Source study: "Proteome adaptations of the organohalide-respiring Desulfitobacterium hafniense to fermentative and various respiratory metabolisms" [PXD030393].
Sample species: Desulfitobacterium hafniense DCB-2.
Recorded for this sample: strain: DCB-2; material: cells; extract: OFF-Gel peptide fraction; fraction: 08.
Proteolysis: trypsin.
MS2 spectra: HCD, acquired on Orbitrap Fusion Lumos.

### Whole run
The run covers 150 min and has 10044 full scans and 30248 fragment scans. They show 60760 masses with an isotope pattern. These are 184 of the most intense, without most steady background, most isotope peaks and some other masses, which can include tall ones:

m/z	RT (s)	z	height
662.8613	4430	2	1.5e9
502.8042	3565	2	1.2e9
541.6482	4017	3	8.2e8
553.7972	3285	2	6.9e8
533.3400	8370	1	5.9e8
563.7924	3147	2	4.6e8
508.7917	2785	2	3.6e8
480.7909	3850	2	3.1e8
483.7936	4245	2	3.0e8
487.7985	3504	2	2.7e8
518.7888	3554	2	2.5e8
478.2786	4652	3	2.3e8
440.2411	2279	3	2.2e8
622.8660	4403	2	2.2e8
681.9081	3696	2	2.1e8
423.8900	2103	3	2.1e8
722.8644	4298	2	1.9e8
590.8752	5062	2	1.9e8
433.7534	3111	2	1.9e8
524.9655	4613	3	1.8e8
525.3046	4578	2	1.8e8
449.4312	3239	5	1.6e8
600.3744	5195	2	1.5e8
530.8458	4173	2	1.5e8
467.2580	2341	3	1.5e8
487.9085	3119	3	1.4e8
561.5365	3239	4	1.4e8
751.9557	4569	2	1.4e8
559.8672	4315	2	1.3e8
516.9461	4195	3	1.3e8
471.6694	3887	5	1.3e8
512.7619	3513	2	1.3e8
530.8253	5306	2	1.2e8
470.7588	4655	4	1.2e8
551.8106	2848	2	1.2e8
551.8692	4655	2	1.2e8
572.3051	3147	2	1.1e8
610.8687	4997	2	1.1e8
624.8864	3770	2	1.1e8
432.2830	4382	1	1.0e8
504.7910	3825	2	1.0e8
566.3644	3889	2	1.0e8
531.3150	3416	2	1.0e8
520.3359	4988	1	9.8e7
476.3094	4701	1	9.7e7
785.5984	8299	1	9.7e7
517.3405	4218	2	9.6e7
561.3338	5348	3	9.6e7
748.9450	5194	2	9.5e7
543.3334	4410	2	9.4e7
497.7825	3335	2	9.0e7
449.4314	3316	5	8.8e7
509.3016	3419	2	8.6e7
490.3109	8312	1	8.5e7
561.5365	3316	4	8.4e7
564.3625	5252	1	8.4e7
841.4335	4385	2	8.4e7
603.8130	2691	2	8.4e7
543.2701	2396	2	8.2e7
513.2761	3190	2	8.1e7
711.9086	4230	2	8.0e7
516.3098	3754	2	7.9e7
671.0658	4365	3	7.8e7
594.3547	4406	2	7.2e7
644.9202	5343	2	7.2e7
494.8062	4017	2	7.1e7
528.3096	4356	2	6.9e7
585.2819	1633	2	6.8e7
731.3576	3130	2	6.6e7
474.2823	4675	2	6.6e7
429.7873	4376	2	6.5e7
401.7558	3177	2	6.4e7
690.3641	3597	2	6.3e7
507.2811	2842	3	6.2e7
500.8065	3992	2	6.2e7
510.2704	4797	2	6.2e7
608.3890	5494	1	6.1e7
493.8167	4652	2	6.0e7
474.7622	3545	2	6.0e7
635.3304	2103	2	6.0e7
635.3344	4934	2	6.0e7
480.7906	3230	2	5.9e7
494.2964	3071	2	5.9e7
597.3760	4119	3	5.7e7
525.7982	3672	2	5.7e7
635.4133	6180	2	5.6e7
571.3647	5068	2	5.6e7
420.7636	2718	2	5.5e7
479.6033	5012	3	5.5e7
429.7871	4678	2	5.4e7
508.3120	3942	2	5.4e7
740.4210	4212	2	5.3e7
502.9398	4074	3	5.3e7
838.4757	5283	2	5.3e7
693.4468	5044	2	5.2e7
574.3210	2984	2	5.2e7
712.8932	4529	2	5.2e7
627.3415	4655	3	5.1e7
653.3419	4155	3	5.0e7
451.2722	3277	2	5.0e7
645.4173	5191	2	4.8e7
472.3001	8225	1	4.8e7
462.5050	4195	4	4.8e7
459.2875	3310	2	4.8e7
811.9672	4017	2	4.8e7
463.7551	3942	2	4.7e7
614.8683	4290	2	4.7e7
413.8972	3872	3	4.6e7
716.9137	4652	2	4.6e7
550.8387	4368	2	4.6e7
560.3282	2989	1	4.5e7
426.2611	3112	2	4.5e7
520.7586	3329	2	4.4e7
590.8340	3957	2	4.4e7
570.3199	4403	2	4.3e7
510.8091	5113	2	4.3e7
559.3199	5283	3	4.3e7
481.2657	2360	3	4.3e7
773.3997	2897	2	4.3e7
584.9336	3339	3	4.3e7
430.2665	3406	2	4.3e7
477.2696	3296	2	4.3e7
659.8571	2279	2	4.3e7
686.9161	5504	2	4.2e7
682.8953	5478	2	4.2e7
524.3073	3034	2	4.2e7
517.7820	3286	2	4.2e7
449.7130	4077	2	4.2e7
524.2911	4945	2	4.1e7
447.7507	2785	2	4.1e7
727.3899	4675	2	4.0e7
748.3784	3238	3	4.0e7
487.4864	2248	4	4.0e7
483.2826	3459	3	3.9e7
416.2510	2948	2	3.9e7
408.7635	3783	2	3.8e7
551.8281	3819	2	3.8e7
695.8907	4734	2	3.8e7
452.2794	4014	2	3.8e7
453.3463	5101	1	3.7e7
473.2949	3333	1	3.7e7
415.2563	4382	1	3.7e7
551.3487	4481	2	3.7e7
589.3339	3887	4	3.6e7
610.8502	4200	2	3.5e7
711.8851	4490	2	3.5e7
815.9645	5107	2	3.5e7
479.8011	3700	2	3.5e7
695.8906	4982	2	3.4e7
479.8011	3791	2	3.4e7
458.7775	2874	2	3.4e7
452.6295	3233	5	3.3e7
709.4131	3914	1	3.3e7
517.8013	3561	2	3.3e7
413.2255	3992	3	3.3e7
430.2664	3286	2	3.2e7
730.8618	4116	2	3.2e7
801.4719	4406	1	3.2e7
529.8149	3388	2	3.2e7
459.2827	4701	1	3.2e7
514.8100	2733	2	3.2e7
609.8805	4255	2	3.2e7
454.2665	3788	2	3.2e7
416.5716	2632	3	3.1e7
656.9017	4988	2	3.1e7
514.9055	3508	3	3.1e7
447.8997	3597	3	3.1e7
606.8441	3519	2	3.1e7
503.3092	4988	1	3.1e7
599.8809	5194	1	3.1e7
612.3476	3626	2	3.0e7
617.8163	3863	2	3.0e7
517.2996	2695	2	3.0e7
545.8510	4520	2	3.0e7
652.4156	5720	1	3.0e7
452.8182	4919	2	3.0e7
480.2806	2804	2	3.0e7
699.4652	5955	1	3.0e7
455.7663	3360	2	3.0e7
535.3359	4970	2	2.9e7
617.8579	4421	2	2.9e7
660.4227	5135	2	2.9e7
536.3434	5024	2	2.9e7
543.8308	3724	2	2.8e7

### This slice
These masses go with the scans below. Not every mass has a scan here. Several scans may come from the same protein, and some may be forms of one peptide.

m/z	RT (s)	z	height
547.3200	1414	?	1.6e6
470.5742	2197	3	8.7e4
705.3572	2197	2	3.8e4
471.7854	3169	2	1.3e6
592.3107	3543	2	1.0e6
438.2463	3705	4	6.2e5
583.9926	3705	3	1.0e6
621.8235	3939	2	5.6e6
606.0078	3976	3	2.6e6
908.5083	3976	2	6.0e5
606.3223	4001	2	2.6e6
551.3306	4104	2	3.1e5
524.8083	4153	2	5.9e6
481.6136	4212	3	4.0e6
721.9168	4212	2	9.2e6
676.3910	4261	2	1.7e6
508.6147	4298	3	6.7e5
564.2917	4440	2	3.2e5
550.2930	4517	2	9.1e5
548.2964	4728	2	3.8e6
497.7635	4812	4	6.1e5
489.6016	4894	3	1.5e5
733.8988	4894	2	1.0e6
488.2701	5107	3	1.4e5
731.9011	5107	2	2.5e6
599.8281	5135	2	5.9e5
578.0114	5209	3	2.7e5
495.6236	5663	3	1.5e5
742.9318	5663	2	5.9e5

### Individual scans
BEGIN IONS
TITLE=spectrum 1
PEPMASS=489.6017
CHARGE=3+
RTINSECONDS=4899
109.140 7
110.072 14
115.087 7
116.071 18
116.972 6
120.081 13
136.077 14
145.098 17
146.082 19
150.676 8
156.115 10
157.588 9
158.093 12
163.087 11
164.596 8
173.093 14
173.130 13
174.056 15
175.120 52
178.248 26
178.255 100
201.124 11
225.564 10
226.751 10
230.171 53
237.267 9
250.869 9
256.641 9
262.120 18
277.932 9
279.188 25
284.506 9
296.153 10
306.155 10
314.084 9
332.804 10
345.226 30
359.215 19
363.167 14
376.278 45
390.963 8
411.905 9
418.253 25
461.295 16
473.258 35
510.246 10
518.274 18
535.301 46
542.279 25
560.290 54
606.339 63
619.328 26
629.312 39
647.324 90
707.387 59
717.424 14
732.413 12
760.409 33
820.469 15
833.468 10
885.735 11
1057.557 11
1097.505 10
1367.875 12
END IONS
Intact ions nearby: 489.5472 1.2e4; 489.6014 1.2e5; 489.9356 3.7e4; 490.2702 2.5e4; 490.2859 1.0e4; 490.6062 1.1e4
Assignments: 175.120 y1 +R | 345.226 y3 +VA | 535.301 y4 +W(+3.99) | 606.339 y5 +A | 707.387 y6 +T | 820.469 y7 +L | 359.215 b1 +(+229.16)-E | 473.258 b2 +N | 560.290 b3 +S | 647.324 b4 +S | 760.409 b5 +L | 158.093 y1-NH3 | 518.274 y4-NH3 | 542.279 b3-H2O | 629.312 b4-H2O | 619.328 a4 | 732.413 a5 | 145.098 int(TA-CO) | 173.093 int(TA) | 173.130 int(SL-CO) | 201.124 int(SL) | 262.120 int(AW(+3.99)) | 363.167 int(TAW(+3.99)) | 230.171 whole tag
Best candidate: (+229.16)-ENSSLTAW(+3.99)VAR, 90%
Source protein: isochorismate synthase (Dhaf_0469, B8FTY7)

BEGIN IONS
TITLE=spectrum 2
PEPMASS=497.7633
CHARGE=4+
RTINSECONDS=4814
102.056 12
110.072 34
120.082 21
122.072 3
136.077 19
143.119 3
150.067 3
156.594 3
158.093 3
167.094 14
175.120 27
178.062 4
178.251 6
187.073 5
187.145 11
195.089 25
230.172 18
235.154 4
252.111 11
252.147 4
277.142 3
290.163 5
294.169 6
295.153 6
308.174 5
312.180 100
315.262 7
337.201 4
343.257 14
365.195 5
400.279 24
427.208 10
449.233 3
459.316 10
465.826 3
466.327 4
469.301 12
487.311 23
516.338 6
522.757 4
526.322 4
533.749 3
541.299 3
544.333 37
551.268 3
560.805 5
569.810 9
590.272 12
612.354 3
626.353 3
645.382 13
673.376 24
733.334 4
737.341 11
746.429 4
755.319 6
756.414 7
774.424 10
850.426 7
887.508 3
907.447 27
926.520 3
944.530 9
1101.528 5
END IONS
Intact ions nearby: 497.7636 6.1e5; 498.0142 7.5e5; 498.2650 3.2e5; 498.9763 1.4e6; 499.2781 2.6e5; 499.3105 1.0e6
Assignments: 175.120 y1 +R | 312.180 y2 +H | 156.594 y2^2+ | 427.208 y3 +D | 590.272 y4 +Y | 737.341 y5 +F | 850.426 y6 +L | 907.447 y7 +G | 522.757 y8^2+ +H | 1101.528 y9 +G | 551.268 y9^2+ | 343.257 b1 +(+229.16)-L | 400.279 b2 +G | 487.311 b3 +S | 544.333 b4 +G | 673.376 b5 +E | 774.424 b6 +T | 887.508 b7 +L | 944.530 b8 +G | 541.299 b9^2+ +H | 569.810 b10^2+ +G | 626.353 b11^2+ +L | 158.093 y1-NH3 | 294.169 y2-H2O | 295.153 y2-NH3 | 469.301 b3-H2O | 526.322 b4-H2O | 756.414 b6-H2O | 926.520 b8-H2O | 560.805 b10-H2O^2+ | 315.262 a1 | 459.316 a3 | 516.338 a4 | 645.382 a5 | 746.429 a6 | 167.094 int(GH-CO) | 187.073 int(GE) | 195.089 int(GH) | 252.111 int(GHG) | 308.174 int(LGH) | 365.195 int(LGHG) | 102.056 imm. E | 110.072 imm. H | 120.082 imm. F | 136.077 imm. Y | 230.172 whole tag
Best candidate: (+229.16)-LGSGETLGHGLFYDHR, 99%
Source protein: Prepilin-type N-terminal cleavage/methylation domain-containing protein (Dhaf_3553, B8FQB0)

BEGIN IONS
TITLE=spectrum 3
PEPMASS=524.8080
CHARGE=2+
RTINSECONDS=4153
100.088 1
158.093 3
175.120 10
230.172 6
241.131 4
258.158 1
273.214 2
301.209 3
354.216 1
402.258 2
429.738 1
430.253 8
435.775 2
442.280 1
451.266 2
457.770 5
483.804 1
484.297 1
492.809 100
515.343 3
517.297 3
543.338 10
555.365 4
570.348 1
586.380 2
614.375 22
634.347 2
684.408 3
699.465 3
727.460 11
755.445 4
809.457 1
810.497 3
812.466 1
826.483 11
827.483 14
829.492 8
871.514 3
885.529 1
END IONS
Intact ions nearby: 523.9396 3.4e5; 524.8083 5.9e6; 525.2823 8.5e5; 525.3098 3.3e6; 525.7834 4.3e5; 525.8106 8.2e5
Assignments: 175.120 y1 +R | 301.209 b1 +(+229.16)-A | 430.253 b2 +E | 543.338 b3 +L | 614.375 b4 +A | 727.460 b5 +L | 158.093 y1-NH3 | 258.158 y2-CH4SO | 442.280 y4-CH4SO | 555.365 y5-CH4SO | 684.408 y6-CH4SO | 810.497 b6-CH4SO | 273.214 a1 | 402.258 a2 | 515.343 a3 | 586.380 a4 | 699.465 a5 | 492.809 p-CH4SO^2+ | 230.172 whole tag
Best candidate: (+229.16)-AELALM(+15.99)R, 99%
Source protein: ATP synthase epsilon chain (atpC, B8FZ33)

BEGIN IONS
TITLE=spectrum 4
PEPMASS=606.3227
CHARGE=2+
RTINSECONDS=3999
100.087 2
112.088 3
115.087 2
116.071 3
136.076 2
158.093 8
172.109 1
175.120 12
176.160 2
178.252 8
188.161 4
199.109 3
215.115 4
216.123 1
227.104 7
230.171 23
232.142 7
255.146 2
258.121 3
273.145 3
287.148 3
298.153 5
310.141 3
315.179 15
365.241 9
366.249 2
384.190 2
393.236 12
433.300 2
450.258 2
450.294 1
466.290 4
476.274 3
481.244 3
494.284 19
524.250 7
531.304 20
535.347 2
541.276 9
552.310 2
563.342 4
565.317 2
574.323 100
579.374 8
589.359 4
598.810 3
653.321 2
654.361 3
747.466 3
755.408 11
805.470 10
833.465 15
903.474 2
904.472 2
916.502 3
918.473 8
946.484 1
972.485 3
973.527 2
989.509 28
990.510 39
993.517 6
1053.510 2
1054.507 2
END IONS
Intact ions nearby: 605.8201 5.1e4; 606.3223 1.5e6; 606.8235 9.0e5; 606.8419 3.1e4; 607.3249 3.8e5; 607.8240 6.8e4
Assignments: 175.120 y1 +R | 232.142 y2 +G | 393.236 b1 +(+229.16)-Y | 494.284 b2 +T | 833.465 b5 +LPE | 158.093 y1-NH3 | 215.115 y2-NH3 | 315.179 y3-CH4SO | 541.276 y5-CH4SO | 654.361 y6-CH4SO | 755.408 y7-CH4SO | 476.274 b2-H2O | 589.359 b3-H2O | 916.502 b6-CH4SO | 973.527 b7-CH4SO | 365.241 a1 | 466.290 a2 | 579.374 a3 | 805.470 a5 | 574.323 p-CH4SO^2+ | 112.088 imm. R-NH3 | 136.076 imm. Y | 230.171 whole tag
Best candidate: (+229.16)-YTLPEM(+15.99)GR, 99%
Source protein: Adenylosuccinate lyase (Dhaf_1473, B8FP00)

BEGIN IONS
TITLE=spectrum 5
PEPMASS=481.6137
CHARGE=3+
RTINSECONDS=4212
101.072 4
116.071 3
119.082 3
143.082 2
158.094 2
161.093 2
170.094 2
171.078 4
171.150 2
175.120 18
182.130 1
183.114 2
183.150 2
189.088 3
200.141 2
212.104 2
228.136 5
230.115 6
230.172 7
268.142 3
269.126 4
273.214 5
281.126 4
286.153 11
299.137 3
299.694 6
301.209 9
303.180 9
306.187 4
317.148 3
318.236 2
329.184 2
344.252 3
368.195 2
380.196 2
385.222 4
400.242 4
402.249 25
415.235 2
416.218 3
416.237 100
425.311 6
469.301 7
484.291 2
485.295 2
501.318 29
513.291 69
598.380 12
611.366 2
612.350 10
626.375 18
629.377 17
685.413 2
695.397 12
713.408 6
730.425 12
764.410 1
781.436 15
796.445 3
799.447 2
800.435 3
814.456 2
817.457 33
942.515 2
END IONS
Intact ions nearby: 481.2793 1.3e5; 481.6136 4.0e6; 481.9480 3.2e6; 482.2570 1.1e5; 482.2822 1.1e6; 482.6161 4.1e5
Assignments: 175.120 y1 +R | 303.180 y2 +Q | 402.249 y3 +V | 501.318 y4 +V | 629.377 y5 +Q | 730.425 y6 +T | 817.457 y7 +S | 301.209 b1 +(+229.16)-A | 416.237 b2 +D | 513.291 b3 +P | 626.375 b4 +I | 713.408 b5 +S | 814.456 b6 +T | 942.515 b7 +Q | 158.094 y1-NH3 | 286.153 y2-NH3 | 385.222 y3-NH3 | 484.291 y4-NH3 | 612.350 y5-NH3 | 799.447 y7-H2O | 800.435 y7-NH3 | 695.397 b5-H2O | 796.445 b6-H2O | 273.214 a1 | 485.295 a3 | 598.380 a4 | 685.413 a5 | 161.093 int(ST-CO) | 171.078 int(ST-H2O) | 189.088 int(ST) | 200.141 int(QV-CO) | 212.104 int(TQ-H2O) | 228.136 int(QV) | 230.115 int(TQ) | 299.137 int(STQ-H2O) | 317.148 int(STQ) | 329.184 int(TQV) | 416.218 int(STQV) | 101.072 imm. Q | 230.172 whole tag
Best candidate: (+229.16)-ADPISTQVVQR, 99%
Source protein: Adenylosuccinate lyase (Dhaf_1473, B8FP00)

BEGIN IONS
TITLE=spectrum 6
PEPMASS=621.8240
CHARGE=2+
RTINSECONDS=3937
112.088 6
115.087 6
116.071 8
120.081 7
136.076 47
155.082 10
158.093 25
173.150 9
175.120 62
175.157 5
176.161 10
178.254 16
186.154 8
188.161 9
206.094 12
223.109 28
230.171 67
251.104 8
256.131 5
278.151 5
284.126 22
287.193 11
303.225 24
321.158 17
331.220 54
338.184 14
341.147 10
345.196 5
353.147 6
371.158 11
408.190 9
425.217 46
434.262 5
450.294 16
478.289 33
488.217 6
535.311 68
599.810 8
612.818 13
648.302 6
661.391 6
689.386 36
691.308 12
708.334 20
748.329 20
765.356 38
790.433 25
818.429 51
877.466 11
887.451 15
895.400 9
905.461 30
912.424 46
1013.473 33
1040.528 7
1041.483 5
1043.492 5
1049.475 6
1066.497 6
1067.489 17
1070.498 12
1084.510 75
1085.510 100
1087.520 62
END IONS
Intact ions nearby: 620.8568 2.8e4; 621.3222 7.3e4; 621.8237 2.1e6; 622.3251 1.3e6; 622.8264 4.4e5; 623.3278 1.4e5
Assignments: 175.120 y1 +R | 338.184 y2 +Y | 425.217 y3 +S | 708.334 y6 +PGE | 765.356 y7 +G | 912.424 y8 +F | 331.220 b1 +(+229.16)-T | 478.289 b2 +F | 535.311 b3 +G | 689.386 b5 +PG | 818.429 b6 +E | 905.461 b7 +S | 158.093 y1-NH3 | 321.158 y2-NH3 | 408.190 y3-NH3 | 691.308 y6-NH3 | 748.329 y7-NH3 | 895.400 y8-NH3 | 887.451 b7-H2O | 303.225 a1 | 450.294 a2 | 661.391 a5 | 790.433 a6 | 877.466 a7 | 612.818 p-H2O^2+ | 155.082 int(GP) | 223.109 int(SY-CO) | 251.104 int(SY) | 284.126 int(PGE) | 341.147 int(GPGE) | 371.158 int(PGES) | 112.088 imm. R-NH3 | 120.081 imm. F | 136.076 imm. Y | 230.171 whole tag
Best candidate: (+229.16)-TFGPGESYR, 99%
Source protein: isochorismate synthase (Dhaf_0469, B8FTY7)

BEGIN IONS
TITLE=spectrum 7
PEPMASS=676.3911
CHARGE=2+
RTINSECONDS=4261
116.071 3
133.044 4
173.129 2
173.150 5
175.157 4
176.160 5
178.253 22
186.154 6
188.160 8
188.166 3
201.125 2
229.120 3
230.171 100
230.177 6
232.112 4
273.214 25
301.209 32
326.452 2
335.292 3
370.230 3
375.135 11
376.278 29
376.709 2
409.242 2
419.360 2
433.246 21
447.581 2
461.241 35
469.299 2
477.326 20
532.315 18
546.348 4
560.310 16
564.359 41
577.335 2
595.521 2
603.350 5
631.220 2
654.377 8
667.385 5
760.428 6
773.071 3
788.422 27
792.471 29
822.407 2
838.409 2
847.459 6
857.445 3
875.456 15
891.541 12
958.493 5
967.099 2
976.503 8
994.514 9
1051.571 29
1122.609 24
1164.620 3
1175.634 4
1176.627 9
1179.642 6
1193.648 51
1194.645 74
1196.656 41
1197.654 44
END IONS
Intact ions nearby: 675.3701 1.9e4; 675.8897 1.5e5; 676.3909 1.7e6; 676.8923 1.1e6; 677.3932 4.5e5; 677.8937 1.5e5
Assignments: 376.278 y1 +K(+229.16) | 477.326 y2 +T | 564.359 y3 +S | 792.471 y5 +DI | 891.541 y6 +V | 1051.571 y7 +C(+57.02) | 301.209 b1 +(+229.16)-A | 461.241 b2 +C(+57.02) | 560.310 b3 +V | 788.422 b5 +DI | 875.456 b6 +S | 976.503 b7 +T | 546.348 y3-H2O | 857.445 b6-H2O | 958.493 b7-H2O | 273.214 a1 | 433.246 a2 | 532.315 a3 | 760.428 a5 | 847.459 a6 | 667.385 p-H2O^2+ | 173.129 int(IS-CO) | 201.125 int(IS) | 229.120 int(DI) | 375.135 int(C(+57.02)VD) | 133.044 imm. C(cam) | 230.171 whole tag
Best candidate: (+229.16)-AC(+57.02)VDISTK(+229.16), 99%
Source protein: Putative K(+)-stimulated pyrophosphate-energized sodium pump (hppA, B8FXV7)

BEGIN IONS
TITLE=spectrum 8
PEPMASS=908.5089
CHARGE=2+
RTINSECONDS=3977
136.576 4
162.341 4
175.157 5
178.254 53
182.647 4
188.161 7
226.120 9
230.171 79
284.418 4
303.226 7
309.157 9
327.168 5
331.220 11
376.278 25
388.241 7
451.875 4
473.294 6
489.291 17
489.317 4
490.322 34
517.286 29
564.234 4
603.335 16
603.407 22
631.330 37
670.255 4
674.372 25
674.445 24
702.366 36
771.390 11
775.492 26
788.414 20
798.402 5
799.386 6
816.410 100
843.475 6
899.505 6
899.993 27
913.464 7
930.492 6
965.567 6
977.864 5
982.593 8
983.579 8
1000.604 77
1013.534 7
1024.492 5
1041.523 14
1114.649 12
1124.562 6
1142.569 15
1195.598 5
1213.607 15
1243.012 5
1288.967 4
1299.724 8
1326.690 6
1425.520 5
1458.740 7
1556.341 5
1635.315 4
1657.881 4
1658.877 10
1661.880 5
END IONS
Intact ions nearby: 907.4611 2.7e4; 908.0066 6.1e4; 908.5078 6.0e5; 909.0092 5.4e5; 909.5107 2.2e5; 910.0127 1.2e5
Assignments: 376.278 y1 +K(+229.16) | 490.322 y2 +N | 603.407 y3 +L | 674.445 y4 +A | 775.492 y5 +T | 1000.604 y7 +PQ | 1114.649 y8 +N | 1299.724 y10 +NA | 331.220 b1 +(+229.16)-T | 388.241 b2 +G | 517.286 b3 +E | 631.330 b4 +N | 702.366 b5 +A | 816.410 b6 +N | 913.464 b7 +P | 1041.523 b8 +Q | 1142.569 b9 +T | 1213.607 b10 +A | 1326.690 b11 +L | 473.294 y2-NH3 | 982.593 y7-H2O | 983.579 y7-NH3 | 798.402 b6-H2O | 799.386 b6-NH3 | 1024.492 b8-NH3 | 1124.562 b9-H2O | 1195.598 b10-H2O | 303.226 a1 | 489.291 a3 | 603.335 a4 | 674.372 a5 | 788.414 a6 | 1013.534 a8 | 899.505 p-H2O^2+ | 899.993 p-NH3^2+ | 226.120 int(PQ) | 309.157 int(PQT-H2O) | 327.168 int(PQT) | 230.171 whole tag
Best candidate: (+229.16)-TGENANPQTALNK(+229.16), 99%
Source protein: Putative K(+)-stimulated pyrophosphate-energized sodium pump (hppA, B8FXV7)

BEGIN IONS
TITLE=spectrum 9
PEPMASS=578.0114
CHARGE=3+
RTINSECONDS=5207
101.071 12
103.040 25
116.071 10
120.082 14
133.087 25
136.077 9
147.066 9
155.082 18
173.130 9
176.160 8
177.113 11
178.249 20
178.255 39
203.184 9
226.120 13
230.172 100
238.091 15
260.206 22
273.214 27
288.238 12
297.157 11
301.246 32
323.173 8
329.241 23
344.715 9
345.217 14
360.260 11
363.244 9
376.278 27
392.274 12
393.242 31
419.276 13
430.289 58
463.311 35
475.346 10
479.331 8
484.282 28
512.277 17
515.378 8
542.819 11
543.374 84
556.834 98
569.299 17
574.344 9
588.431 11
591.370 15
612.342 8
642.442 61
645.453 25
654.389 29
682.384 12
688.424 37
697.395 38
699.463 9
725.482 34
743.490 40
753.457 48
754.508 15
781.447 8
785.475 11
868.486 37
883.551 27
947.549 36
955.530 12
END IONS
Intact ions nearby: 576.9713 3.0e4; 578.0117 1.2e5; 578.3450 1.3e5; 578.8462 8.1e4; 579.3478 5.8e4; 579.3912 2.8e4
Assignments: none made
Best candidate: no reliable match

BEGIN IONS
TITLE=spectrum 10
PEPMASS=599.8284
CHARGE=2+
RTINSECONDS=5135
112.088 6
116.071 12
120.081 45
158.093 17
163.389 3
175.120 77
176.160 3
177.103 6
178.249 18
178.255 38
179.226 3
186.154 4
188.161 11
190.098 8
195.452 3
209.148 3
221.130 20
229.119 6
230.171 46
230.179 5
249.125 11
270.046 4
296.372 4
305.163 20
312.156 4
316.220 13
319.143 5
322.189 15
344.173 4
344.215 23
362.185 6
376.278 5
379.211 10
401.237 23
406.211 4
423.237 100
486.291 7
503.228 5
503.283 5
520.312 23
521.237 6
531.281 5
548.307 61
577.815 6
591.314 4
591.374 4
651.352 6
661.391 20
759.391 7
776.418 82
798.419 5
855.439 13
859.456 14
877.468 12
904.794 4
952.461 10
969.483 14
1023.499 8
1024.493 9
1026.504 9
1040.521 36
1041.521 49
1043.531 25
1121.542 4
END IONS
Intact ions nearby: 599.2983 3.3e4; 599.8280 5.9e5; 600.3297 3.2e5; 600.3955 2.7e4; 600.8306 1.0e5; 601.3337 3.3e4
Assignments: 175.120 y1 +R | 322.189 y2 +F | 423.237 y3 +T | 651.352 y5 +ID | 798.419 y6 +F | 855.439 y7 +G | 344.215 b1 +(+229.16)-N | 401.237 b2 +G | 548.307 b3 +F | 661.391 b4 +I | 776.418 b5 +D | 877.468 b6 +T | 158.093 y1-NH3 | 305.163 y2-NH3 | 406.211 y3-NH3 | 521.237 y4-NH3 | 531.281 b3-NH3 | 759.391 b5-NH3 | 859.456 b6-H2O | 316.220 a1 | 520.312 a3 | 591.314 p-NH3^2+ | 221.130 int(TF-CO) | 229.119 int(ID) | 249.125 int(TF) | 112.088 imm. R-NH3 | 120.081 imm. F | 230.171 whole tag
Best candidate: (+229.16)-NGFIDTFR, 99%
Source protein: Exodeoxyribonuclease III Xth (Dhaf_4586, B8FWT9)

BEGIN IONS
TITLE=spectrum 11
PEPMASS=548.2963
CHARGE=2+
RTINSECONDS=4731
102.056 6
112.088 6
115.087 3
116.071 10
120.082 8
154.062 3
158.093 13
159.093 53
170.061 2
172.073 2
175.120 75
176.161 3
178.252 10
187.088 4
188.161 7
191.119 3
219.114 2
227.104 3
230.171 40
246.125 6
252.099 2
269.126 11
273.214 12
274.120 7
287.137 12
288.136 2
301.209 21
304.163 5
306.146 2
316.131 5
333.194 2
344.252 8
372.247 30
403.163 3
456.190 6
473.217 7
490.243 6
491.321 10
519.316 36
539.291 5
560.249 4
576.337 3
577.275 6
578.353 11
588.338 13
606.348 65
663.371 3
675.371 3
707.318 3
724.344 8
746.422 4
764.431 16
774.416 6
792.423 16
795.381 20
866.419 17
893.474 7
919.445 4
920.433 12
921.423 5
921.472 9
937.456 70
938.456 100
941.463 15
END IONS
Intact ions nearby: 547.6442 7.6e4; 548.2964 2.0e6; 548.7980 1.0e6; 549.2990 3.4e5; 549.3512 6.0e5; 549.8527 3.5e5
Assignments: 175.120 y1 +R | 304.163 y2 +E | 490.243 y3 +W | 577.275 y4 +S | 724.344 y5 +F | 795.381 y6 +A | 301.209 b1 +(+229.16)-A | 372.247 b2 +A | 519.316 b3 +F | 606.348 b4 +S | 792.423 b5 +W | 921.472 b6 +E | 158.093 y1-NH3 | 287.137 y2-NH3 | 473.217 y3-NH3 | 560.249 y4-NH3 | 707.318 y5-NH3 | 588.338 b4-H2O | 774.416 b5-H2O | 273.214 a1 | 344.252 a2 | 491.321 a3 | 578.353 a4 | 764.431 a5 | 893.474 a6 | 539.291 p-H2O^2+ | 191.119 int(AF-CO) | 219.114 int(AF) | 246.125 int(SW-CO) | 274.120 int(SW) | 288.136 int(WE-CO) | 306.146 int(AFS) | 316.131 int(WE) | 403.163 int(SWE) | 102.056 imm. E | 112.088 imm. R-NH3 | 120.082 imm. F | 159.093 imm. W | 230.171 whole tag
Best candidate: (+229.16)-AAFSWER, 99%
Source protein: Adenylosuccinate lyase (Dhaf_1473, B8FP00)

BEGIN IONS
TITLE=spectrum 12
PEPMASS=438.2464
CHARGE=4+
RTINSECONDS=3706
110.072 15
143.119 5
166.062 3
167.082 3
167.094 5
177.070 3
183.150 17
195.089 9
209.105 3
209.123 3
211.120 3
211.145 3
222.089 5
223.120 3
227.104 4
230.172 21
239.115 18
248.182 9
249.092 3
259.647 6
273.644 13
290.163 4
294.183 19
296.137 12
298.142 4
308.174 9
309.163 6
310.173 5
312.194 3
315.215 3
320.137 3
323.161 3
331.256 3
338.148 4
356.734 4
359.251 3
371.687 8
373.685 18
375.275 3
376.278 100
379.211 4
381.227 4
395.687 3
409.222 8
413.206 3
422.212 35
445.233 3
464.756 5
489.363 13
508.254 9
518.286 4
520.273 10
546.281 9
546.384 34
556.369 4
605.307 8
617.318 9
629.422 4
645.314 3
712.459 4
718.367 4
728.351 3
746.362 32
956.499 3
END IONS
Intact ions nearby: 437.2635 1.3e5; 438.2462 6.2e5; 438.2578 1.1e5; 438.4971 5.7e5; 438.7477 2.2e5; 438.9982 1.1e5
Assignments: 376.278 y1 +K(+229.16) | 489.363 y2 +L | 546.384 y3 +G | 239.115 b2 +TH | 296.137 b3 +G | 409.222 b4 +I | 546.281 b5 +H | 273.644 b5^2+ | 617.318 b6 +A | 309.163 b6^2+ | 746.362 b7 +E | 373.685 b7^2+ | 422.212 b8^2+ +P | 956.499 b9 +I | 359.251 y1-NH3 | 629.422 y4-CH4SO | 728.351 b7-H2O | 413.206 b8-H2O^2+ | 520.273 b10-H2O^2+ | 211.120 a2 | 381.227 a4 | 518.286 a5 | 718.367 a7 | 167.094 int(HG-CO) | 183.150 int(PI-CO) | 195.089 int(HG) | 209.105 int(HA) | 211.145 int(PI) | 227.104 int(EP) | 249.092 int(TM(+15.99)) | 294.183 int(PIT-H2O) | 298.142 int(AEP) | 308.174 int(HGI) | 312.194 int(PIT) | 320.137 int(HAE-H2O) | 338.148 int(HAE) | 379.211 int(GIHA) | 445.233 int(HGIH) | 110.072 imm. H | 230.172 whole tag
Best candidate: THGIHAEPITM(+15.99)GLK(+229.16), 98%
Source protein: Adenylosuccinate lyase (Dhaf_1473, B8FP00)

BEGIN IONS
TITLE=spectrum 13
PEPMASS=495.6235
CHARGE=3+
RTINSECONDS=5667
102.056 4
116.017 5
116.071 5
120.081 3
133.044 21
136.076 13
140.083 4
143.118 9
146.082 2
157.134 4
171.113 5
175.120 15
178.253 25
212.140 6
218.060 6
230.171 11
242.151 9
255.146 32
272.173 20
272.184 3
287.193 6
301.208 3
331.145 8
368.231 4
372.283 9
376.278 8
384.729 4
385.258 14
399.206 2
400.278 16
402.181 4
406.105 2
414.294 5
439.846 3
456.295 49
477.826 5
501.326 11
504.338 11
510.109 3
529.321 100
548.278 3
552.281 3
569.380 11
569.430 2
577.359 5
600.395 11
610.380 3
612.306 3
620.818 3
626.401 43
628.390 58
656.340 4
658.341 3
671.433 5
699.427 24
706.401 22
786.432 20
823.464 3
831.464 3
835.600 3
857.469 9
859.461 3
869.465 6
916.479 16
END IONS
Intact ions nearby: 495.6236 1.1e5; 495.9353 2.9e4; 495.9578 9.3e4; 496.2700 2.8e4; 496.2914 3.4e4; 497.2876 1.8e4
Assignments: 175.120 y1 +R | 272.173 y2 +P | 385.258 y3 +L | 456.295 y4 +A | 569.380 y5 +L | 626.401 y6 +G | 786.432 y7 +C(+57.02) | 857.469 y8 +A | 287.193 b1 +(+229.16)-G | 400.278 b2 +I | 529.321 b3 +E | 628.390 b4 +V | 699.427 b5 +A | 859.461 b6 +C(+57.02) | 916.479 b7 +G | 255.146 y2-NH3 | 368.231 y3-NH3 | 610.380 b4-H2O | 372.283 a2 | 501.326 a3 | 600.395 a4 | 671.433 a5 | 831.464 a6 | 143.118 int(VA-CO) | 171.113 int(VA) | 218.060 int(C(+57.02)G) | 242.151 int(GLA) | 331.145 int(VAC(+57.02)) | 402.181 int(AC(+57.02)GL) | 102.056 imm. E | 133.044 imm. C(cam) | 230.171 whole tag
Best candidate: (+229.16)-GIEVAC(+57.02)GLALPR, 99%
Source protein: Uncharacterized protein (Dhaf_1738, B8FPX0)

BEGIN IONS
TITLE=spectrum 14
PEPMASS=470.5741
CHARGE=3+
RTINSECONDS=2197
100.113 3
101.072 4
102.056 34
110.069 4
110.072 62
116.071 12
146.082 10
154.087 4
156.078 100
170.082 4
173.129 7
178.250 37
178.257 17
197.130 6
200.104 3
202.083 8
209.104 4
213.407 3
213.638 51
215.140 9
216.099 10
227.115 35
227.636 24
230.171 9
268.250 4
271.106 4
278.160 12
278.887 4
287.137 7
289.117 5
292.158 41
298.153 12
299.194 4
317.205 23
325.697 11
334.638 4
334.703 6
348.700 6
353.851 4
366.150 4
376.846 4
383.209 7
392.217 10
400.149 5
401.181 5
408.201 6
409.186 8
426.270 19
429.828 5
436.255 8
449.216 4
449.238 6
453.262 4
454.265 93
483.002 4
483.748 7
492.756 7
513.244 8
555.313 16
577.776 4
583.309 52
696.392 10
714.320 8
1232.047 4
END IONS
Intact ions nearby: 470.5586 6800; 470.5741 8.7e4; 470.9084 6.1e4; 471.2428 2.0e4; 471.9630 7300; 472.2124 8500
Assignments: 156.078 y1 +H | 227.115 y2 +A | 298.153 y3 +A | 513.244 y5 +SQ | 714.320 y7 +SN | 317.205 b1 +(+229.16)-S | 454.265 b2 +H | 227.636 b2^2+ | 583.309 b3 +E | 292.158 b3^2+ | 696.392 b4 +I | 348.700 b4^2+ | 392.217 b5^2+ +S | 449.238 b6^2+ +N | 492.756 b7^2+ +S | 209.104 y2-H2O | 408.201 y4-H2O | 409.186 y4-NH3 | 436.255 b2-H2O | 383.209 b5-H2O^2+ | 483.748 b7-H2O^2+ | 426.270 a2 | 555.313 a3 | 200.104 int(QA) | 202.083 int(SN) | 216.099 int(SQ) | 271.106 int(SNS-H2O) | 287.137 int(SQA) | 289.117 int(SNS) | 401.181 int(NSQA) | 101.072 imm. Q | 102.056 imm. E | 110.072 imm. H | 230.171 whole tag
Best candidate: (+229.16)-SHEISNSQAAH, 99%
Source protein: Methyl-accepting chemotaxis sensory transducer (Dhaf_0164, B8FZE9)

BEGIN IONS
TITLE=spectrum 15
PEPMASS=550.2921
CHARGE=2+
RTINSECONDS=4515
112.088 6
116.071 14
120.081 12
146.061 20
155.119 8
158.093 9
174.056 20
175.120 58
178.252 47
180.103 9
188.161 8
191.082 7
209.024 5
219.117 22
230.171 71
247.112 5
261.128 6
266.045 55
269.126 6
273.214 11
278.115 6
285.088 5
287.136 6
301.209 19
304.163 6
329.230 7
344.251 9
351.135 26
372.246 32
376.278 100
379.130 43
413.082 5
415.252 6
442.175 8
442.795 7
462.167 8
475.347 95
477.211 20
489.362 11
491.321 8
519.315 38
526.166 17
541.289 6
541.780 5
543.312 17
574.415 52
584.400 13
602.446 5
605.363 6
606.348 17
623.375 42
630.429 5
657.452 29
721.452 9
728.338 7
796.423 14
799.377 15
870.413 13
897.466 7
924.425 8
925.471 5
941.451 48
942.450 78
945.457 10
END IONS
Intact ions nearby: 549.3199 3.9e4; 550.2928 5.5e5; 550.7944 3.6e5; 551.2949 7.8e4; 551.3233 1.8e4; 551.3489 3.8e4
Compared with scan 11, this peptide measures about 3.99 Da heavier. Shared peaks include that scan's b1, b2, b3, b4, y1 and y2. Moved by the same mass: scan 11's b5 to 796.423, b6 to 925.471, y5 to 728.338, y6 to 799.377.
Assignments: 175.120 y1 +R | 304.163 y2 +E | 728.338 y5 +FSW(+3.99) | 799.377 y6 +A | 301.209 b1 +(+229.16)-A | 372.246 b2 +A | 519.315 b3 +F | 606.348 b4 +S | 796.423 b5 +W(+3.99) | 925.471 b6 +E | 158.093 y1-NH3 | 287.136 y2-NH3 | 477.211 y3-NH3 | 273.214 a1 | 344.251 a2 | 491.321 a3 | 897.466 a6 | 541.289 p-H2O^2+ | 541.780 p-NH3^2+ | 112.088 imm. R-NH3 | 120.081 imm. F | 230.171 whole tag
Best candidate: (+229.16)-AAFSW(+3.99)ER, 90%
Source protein: Adenylosuccinate lyase (Dhaf_1473, B8FP00)

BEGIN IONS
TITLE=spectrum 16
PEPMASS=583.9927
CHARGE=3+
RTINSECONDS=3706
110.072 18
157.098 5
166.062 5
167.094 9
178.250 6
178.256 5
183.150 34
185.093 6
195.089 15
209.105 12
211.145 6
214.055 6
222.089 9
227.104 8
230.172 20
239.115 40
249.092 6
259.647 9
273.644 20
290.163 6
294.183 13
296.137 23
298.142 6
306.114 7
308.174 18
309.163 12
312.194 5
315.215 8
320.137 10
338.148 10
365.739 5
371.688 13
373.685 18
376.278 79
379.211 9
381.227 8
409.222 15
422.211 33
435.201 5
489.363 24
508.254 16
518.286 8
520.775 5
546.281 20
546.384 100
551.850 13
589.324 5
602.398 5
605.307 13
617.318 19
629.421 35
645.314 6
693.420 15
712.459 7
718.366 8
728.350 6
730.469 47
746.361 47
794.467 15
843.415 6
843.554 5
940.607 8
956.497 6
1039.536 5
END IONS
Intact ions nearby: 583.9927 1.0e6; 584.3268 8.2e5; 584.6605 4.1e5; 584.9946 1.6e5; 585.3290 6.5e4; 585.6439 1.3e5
Same neutral mass as scan 12, at another charge and at about the same time. Shared peaks include scan 12's b6^2+, b7, b7^2+, b8^2+, b9, y1, y2 and y3.
Assignments: 376.278 y1 +K(+229.16) | 489.363 y2 +L | 546.384 y3 +G | 693.420 y4 +M(+15.99) | 794.467 y5 +T | 239.115 b2 +TH | 296.137 b3 +G | 409.222 b4 +I | 546.281 b5 +H | 273.644 b5^2+ | 617.318 b6 +A | 309.163 b6^2+ | 746.361 b7 +E | 373.685 b7^2+ | 843.415 b8 +P | 422.211 b8^2+ | 956.497 b9 +I | 629.421 y4-CH4SO | 730.469 y5-CH4SO | 843.554 y6-CH4SO | 940.607 y7-CH4SO | 728.350 b7-H2O | 1039.536 b10-H2O | 381.227 a4 | 518.286 a5 | 589.324 a6 | 718.366 a7 | 167.094 int(HG-CO) | 183.150 int(PI-CO) | 195.089 int(HG) | 209.105 int(HA) | 211.145 int(PI) | 227.104 int(EP) | 249.092 int(TM(+15.99)) | 294.183 int(PIT-H2O) | 298.142 int(AEP) | 306.114 int(TM(+15.99)G) | 308.174 int(HGI) | 312.194 int(PIT) | 320.137 int(HAE-H2O) | 338.148 int(HAE) | 379.211 int(GIHA) | 435.201 int(HAEP) | 110.072 imm. H | 230.172 whole tag
Best candidate: THGIHAEPITM(+15.99)GLK(+229.16), 99%
Source protein: Adenylosuccinate lyase (Dhaf_1473, B8FP00)

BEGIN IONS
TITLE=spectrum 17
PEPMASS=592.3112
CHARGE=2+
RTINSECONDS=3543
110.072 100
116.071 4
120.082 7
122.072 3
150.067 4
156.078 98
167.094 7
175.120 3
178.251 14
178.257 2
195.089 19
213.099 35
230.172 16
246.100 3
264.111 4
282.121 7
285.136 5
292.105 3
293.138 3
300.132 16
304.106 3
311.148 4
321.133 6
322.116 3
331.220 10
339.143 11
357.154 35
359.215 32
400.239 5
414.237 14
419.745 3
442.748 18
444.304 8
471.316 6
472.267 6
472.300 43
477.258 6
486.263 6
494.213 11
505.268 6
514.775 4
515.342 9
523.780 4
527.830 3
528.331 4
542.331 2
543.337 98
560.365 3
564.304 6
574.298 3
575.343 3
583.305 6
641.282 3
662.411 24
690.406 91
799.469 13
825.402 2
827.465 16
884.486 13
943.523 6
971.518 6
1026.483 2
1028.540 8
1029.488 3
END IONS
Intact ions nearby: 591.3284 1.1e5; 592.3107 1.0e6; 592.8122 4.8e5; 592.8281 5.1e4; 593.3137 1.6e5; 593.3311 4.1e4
Assignments: 156.078 y1 +H | 213.099 y2 +G | 300.132 y3 +S | 357.154 y4 +G | 494.213 y5 +H | 641.282 y6 +F | 825.402 y8 +LA | 359.215 b1 +(+229.16)-E | 472.300 b2 +L | 543.337 b3 +A | 690.406 b4 +F | 827.465 b5 +H | 414.237 b5^2+ | 884.486 b6 +G | 442.748 b6^2+ | 971.518 b7 +S | 486.263 b7^2+ | 1028.540 b8 +G | 514.775 b8^2+ | 195.089 y2-H2O | 282.121 y3-H2O | 339.143 y4-H2O | 477.258 b7-H2O^2+ | 331.220 a1 | 444.304 a2 | 515.342 a3 | 662.411 a4 | 799.469 a5 | 943.523 a7 | 583.305 p-H2O^2+ | 285.136 int(FH) | 110.072 imm. H | 120.082 imm. F | 230.172 whole tag
Best candidate: (+229.16)-ELAFHGSGH, 99%
Source protein: Superoxide dismutase (Dhaf_1236, B8G178)

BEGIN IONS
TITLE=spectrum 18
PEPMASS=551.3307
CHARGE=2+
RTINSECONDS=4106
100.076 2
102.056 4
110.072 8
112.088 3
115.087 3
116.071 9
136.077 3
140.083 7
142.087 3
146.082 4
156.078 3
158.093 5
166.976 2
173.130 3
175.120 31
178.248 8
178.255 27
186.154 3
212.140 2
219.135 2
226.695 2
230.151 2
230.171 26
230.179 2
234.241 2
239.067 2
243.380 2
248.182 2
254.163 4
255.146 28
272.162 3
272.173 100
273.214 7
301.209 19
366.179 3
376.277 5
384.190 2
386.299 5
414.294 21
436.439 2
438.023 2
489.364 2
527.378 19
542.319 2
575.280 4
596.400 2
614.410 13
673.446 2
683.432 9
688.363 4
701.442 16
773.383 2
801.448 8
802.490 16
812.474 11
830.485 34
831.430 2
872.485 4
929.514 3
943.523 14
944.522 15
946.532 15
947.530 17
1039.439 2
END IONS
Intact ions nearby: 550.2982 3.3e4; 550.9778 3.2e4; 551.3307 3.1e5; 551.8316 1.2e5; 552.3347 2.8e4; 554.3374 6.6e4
Assignments: 175.120 y1 +R | 272.173 y2 +P | 575.280 y5 +SSE | 688.363 y6 +L | 801.448 y7 +L | 301.209 b1 +(+229.16)-A | 414.294 b2 +L | 527.378 b3 +L | 614.410 b4 +S | 701.442 b5 +S | 830.485 b6 +E | 158.093 y1-NH3 | 254.163 y2-H2O | 255.146 y2-NH3 | 384.190 y3-NH3 | 596.400 b4-H2O | 683.432 b5-H2O | 812.474 b6-H2O | 273.214 a1 | 386.299 a2 | 673.446 a5 | 802.490 a6 | 542.319 p-H2O^2+ | 102.056 imm. E | 112.088 imm. R-NH3 | 230.171 whole tag
Best candidate: (+229.16)-ALLSSEPR, 99%
Source protein: Stage 0 sporulation protein A homolog (Dhaf_0100, B8FY64)

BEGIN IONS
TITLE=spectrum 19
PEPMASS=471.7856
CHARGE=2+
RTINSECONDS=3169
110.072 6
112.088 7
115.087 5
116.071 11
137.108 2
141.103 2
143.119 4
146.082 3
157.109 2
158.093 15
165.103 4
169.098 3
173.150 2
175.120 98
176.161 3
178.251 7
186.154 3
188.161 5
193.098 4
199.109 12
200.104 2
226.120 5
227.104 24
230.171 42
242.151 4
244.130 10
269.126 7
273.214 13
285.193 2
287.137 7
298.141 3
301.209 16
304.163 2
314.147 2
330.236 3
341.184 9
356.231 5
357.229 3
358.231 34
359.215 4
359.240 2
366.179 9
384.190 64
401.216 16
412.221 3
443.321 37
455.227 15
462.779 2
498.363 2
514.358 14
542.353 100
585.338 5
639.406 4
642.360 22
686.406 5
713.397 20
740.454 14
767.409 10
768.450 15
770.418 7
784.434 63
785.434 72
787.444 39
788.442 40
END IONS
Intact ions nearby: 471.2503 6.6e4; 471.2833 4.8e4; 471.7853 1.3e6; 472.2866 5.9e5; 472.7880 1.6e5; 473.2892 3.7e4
Assignments: 175.120 y1 +R | 304.163 y2 +E | 401.216 y3 +P | 585.338 y5 +IA | 642.360 y6 +G | 301.209 b1 +(+229.16)-A | 358.231 b2 +G | 542.353 b4 +IA | 639.406 b5 +P | 768.450 b6 +E | 157.109 y1-H2O | 158.093 y1-NH3 | 287.137 y2-NH3 | 384.190 y3-NH3 | 455.227 y4-NH3 | 273.214 a1 | 330.236 a2 | 443.321 a3 | 514.358 a4 | 740.454 a6 | 462.779 p-H2O^2+ | 141.103 int(AP-CO) | 169.098 int(AP) | 199.109 int(PE-CO) | 227.104 int(PE) | 242.151 int(GIA) | 298.141 int(APE) | 112.088 imm. R-NH3 | 230.171 whole tag
Best candidate: (+229.16)-AGIAPER, 50%
Source protein: Formamidopyrimidine-DNA glycosylase (mutM, B8FU83), if the peptide is right

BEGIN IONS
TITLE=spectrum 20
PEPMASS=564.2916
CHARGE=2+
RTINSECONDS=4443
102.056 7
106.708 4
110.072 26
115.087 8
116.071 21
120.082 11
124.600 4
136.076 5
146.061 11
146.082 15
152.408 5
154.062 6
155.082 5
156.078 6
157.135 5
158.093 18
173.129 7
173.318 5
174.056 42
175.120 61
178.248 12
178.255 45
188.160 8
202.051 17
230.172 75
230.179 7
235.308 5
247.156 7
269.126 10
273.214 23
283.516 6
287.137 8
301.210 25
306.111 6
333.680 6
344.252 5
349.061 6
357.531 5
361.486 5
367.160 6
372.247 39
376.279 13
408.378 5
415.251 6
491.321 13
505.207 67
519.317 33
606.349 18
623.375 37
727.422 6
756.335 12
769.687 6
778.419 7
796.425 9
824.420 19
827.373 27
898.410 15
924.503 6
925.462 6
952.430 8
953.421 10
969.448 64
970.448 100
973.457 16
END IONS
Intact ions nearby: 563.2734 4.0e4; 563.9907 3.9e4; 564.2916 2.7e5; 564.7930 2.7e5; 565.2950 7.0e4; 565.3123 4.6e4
Against scan 11, this peptide measures about 31.99 Da heavier. Shared peaks include that scan's b1, b2, b3, b4 and y1. Moved by the same mass: scan 11's b5 to 824.420, y5 to 756.335, y6 to 827.373.
Assignments: 175.120 y1 +R | 756.335 y5 | 827.373 y6 +A | 301.210 b1 +(+229.16)-A | 372.247 b2 +A | 519.317 b3 +F | 606.349 b4 +S | 824.420 b5 +W(+31.99) | 158.093 y1-NH3 | 287.137 y2-NH3 | 505.207 y3-NH3 | 273.214 a1 | 344.252 a2 | 491.321 a3 | 796.425 a5 | 102.056 imm. E | 120.082 imm. F | 230.172 whole tag
Best candidate: (+229.16)-AAFSW(+31.99)ER, 90%
Source protein: Adenylosuccinate lyase (Dhaf_1473, B8FP00)

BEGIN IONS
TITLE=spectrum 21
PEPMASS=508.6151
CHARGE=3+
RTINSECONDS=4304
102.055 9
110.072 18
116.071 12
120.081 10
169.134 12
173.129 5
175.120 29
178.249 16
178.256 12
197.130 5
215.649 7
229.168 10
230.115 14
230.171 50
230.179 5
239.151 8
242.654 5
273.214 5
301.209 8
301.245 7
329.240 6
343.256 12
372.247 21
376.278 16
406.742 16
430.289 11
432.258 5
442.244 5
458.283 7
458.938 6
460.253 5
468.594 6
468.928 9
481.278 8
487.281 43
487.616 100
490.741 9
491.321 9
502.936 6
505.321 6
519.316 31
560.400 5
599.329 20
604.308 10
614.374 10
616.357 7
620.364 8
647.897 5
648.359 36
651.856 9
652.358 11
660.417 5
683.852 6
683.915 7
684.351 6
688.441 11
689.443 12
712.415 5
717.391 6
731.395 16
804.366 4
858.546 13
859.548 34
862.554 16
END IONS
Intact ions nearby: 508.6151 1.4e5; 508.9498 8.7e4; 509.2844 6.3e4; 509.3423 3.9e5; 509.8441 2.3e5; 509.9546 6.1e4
Assignments: 175.120 y1 +R | 430.289 y3 +VR | 215.649 y3^2+ | 616.357 y5 +GE | 301.209 b1 +(+229.16)-A | 372.247 b2 +A | 519.316 b3 +F | 648.359 b4 +E | 599.329 y5-NH3 | 712.415 y6-NH3 | 731.395 b5-CH4SO | 273.214 a1 | 491.321 a3 | 620.364 a4 | 487.281 p-CH4SO^3+ | 502.936 p-NH3^3+ | 442.244 int(GEVR) | 102.055 imm. E | 120.081 imm. F | 230.171 whole tag
Best candidate: (+229.16)-AAFEM(+15.99)IGEVRR, 99%
Source protein: Putative K(+)-stimulated pyrophosphate-energized sodium pump (hppA, B8FXV7)

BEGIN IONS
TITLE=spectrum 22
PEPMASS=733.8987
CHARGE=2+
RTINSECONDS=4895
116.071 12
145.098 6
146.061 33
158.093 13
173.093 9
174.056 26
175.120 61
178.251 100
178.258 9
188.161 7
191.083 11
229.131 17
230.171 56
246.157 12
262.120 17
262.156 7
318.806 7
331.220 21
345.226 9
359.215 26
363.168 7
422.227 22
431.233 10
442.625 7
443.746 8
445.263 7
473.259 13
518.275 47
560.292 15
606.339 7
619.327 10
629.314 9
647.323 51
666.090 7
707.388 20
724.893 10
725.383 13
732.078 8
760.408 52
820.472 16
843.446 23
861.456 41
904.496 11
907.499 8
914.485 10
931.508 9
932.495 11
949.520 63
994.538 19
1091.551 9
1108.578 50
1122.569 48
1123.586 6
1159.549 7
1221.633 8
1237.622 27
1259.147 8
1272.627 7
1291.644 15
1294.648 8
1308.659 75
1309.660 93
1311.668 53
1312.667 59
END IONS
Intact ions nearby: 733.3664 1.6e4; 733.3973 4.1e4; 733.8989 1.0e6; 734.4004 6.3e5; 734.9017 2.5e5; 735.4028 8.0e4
Same neutral mass as scan 1, at another charge and at about the same time. Recurring here: that scan's b3, b4, b5, y1, y3, y5, y6 and y7.
Assignments: 175.120 y1 +R | 246.157 y2 +A | 345.226 y3 +V | 606.339 y5 +AW(+3.99) | 707.388 y6 +T | 820.472 y7 +L | 907.499 y8 +S | 994.538 y9 +S | 1108.578 y10 +N | 359.215 b1 +(+229.16)-E | 473.259 b2 +N | 560.292 b3 +S | 647.323 b4 +S | 760.408 b5 +L | 861.456 b6 +T | 932.495 b7 +A | 1122.569 b8 +W(+3.99) | 1221.633 b9 +V | 158.093 y1-NH3 | 229.131 y2-NH3 | 518.275 y4-NH3 | 1091.551 y10-NH3 | 629.314 b4-H2O | 843.446 b6-H2O | 914.485 b7-H2O | 331.220 a1 | 445.263 a2 | 619.327 a4 | 904.496 a7 | 724.893 p-H2O^2+ | 725.383 p-NH3^2+ | 145.098 int(TA-CO) | 173.093 int(TA) | 262.120 int(AW(+3.99)) | 363.168 int(TAW(+3.99)) | 230.171 whole tag
Best candidate: (+229.16)-ENSSLTAW(+3.99)VAR, 90%
Source protein: isochorismate synthase (Dhaf_0469, B8FTY7)

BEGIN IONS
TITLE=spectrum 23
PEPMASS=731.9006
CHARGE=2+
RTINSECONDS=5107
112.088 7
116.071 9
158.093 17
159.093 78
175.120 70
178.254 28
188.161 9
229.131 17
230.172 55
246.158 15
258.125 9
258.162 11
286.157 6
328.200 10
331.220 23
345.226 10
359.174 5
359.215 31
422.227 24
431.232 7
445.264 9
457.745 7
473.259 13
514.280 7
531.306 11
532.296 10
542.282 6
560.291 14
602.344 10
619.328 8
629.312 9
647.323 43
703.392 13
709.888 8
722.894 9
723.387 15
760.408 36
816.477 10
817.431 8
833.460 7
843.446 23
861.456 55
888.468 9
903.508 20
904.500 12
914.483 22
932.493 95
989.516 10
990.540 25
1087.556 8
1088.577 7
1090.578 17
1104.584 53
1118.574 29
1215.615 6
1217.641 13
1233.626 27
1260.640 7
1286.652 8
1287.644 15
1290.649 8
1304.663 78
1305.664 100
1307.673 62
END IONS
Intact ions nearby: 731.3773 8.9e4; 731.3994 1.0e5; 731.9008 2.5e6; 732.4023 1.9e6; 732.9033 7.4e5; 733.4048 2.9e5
Against scan 22, the neutral mass is about 4.00 Da lighter. The peaks in common include that scan's b3, b4, b5, b6, b7, y1, y2 and y3. Moved by the same mass: scan 22's b8 to 1118.574, b9 to 1217.641, y5 to 602.344, y6 to 703.392, y7 to 816.477.
Assignments: 175.120 y1 +R | 246.158 y2 +A | 345.226 y3 +V | 531.306 y4 +W | 602.344 y5 +A | 703.392 y6 +T | 816.477 y7 +L | 903.508 y8 +S | 990.540 y9 +S | 1104.584 y10 +N | 359.215 b1 +(+229.16)-E | 473.259 b2 +N | 560.291 b3 +S | 647.323 b4 +S | 760.408 b5 +L | 861.456 b6 +T | 932.493 b7 +A | 1118.574 b8 +W | 1217.641 b9 +V | 158.093 y1-NH3 | 229.131 y2-NH3 | 328.200 y3-NH3 | 514.280 y4-NH3 | 1087.556 y10-NH3 | 542.282 b3-H2O | 629.312 b4-H2O | 843.446 b6-H2O | 914.483 b7-H2O | 331.220 a1 | 445.264 a2 | 532.296 a3 | 619.328 a4 | 833.460 a6 | 904.500 a7 | 1090.578 a8 | 722.894 p-H2O^2+ | 723.387 p-NH3^2+ | 258.125 int(AW) | 258.162 int(WV-CO) | 286.157 int(WV) | 359.174 int(TAW) | 112.088 imm. R-NH3 | 159.093 imm. W | 230.172 whole tag
Best candidate: (+229.16)-ENSSLTAWVAR, 99%
Source protein: isochorismate synthase (Dhaf_0469, B8FTY7)

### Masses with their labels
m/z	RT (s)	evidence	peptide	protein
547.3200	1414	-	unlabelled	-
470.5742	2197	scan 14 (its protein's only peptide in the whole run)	(+229.16)-SHEISNSQAAH	Methyl-accepting chemotaxis sensory transducer (B8FZE9) (rests on one peptide)
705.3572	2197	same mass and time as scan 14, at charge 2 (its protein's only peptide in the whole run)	(+229.16)-SHEISNSQAAH	Methyl-accepting chemotaxis sensory transducer (B8FZE9) (rests on one peptide)
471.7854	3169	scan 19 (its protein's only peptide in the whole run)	(+229.16)-AGIAPER (only a guess)	mutM, if the peptide is right (rests on one peptide)
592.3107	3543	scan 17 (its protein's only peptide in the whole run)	(+229.16)-ELAFHGSGH	Superoxide dismutase (B8G178) (rests on one peptide)
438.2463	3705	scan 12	THGIHAEPITM(+15.99)GLK(+229.16)	Adenylosuccinate lyase (B8FP00)
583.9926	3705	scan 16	THGIHAEPITM(+15.99)GLK(+229.16)	Adenylosuccinate lyase (B8FP00)
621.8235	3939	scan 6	(+229.16)-TFGPGESYR	isochorismate synthase (B8FTY7)
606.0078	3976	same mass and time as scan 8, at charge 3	(+229.16)-TGENANPQTALNK(+229.16)	hppA
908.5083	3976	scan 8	(+229.16)-TGENANPQTALNK(+229.16)	hppA
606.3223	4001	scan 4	(+229.16)-YTLPEM(+15.99)GR	Adenylosuccinate lyase (B8FP00)
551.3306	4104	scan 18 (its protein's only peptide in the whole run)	(+229.16)-ALLSSEPR	Stage 0 sporulation protein A homolog (B8FY64) (rests on one peptide)
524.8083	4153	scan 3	(+229.16)-AELALM(+15.99)R	atpC
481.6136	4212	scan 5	(+229.16)-ADPISTQVVQR	Adenylosuccinate lyase (B8FP00)
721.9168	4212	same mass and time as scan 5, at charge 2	(+229.16)-ADPISTQVVQR	Adenylosuccinate lyase (B8FP00)
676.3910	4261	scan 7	(+229.16)-AC(+57.02)VDISTK(+229.16)	hppA
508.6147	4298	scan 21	(+229.16)-AAFEM(+15.99)IGEVRR	hppA
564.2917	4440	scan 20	(+229.16)-AAFSW(+31.99)ER	Adenylosuccinate lyase (B8FP00)
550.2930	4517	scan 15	(+229.16)-AAFSW(+3.99)ER	Adenylosuccinate lyase (B8FP00)
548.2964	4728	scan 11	(+229.16)-AAFSWER	Adenylosuccinate lyase (B8FP00)
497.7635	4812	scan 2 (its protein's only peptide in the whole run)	(+229.16)-LGSGETLGHGLFYDHR	Prepilin-type N-terminal cleavage/methylation domain-containing protein (B8FQB0) (rests on one peptide)
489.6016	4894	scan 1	(+229.16)-ENSSLTAW(+3.99)VAR	isochorismate synthase (B8FTY7)
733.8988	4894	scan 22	(+229.16)-ENSSLTAW(+3.99)VAR	isochorismate synthase (B8FTY7)
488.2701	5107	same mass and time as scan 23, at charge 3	(+229.16)-ENSSLTAWVAR	isochorismate synthase (B8FTY7)
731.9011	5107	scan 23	(+229.16)-ENSSLTAWVAR	isochorismate synthase (B8FTY7)
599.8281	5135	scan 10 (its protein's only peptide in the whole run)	(+229.16)-NGFIDTFR	Exodeoxyribonuclease III Xth (B8FWT9) (rests on one peptide)
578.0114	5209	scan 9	unlabelled	-
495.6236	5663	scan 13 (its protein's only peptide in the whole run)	(+229.16)-GIEVAC(+57.02)GLALPR	Uncharacterized protein (B8FPX0) (rests on one peptide)
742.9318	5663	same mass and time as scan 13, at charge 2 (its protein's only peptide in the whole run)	(+229.16)-GIEVAC(+57.02)GLALPR	Uncharacterized protein (B8FPX0) (rests on one peptide)

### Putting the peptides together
- Scans 1, 6, 22 and 23: 2 peptides of isochorismate synthase (Dhaf_0469, B8FTY7). These scans cover residues 45-53 and 285-295 of its 386 residues.
- Scans 4, 5, 11, 12, 15, 16 and 20: 4 peptides of Adenylosuccinate lyase (Dhaf_1473, B8FP00). These scans cover residues 5-12, 52-58, 140-153 and 206-216 of its 431 residues.
- Scans 7, 8 and 21: 3 peptides of Putative K(+)-stimulated pyrophosphate-energized sodium pump (hppA, B8FXV7). These scans cover residues 275-287, 521-531 and 550-557 of its 671 residues.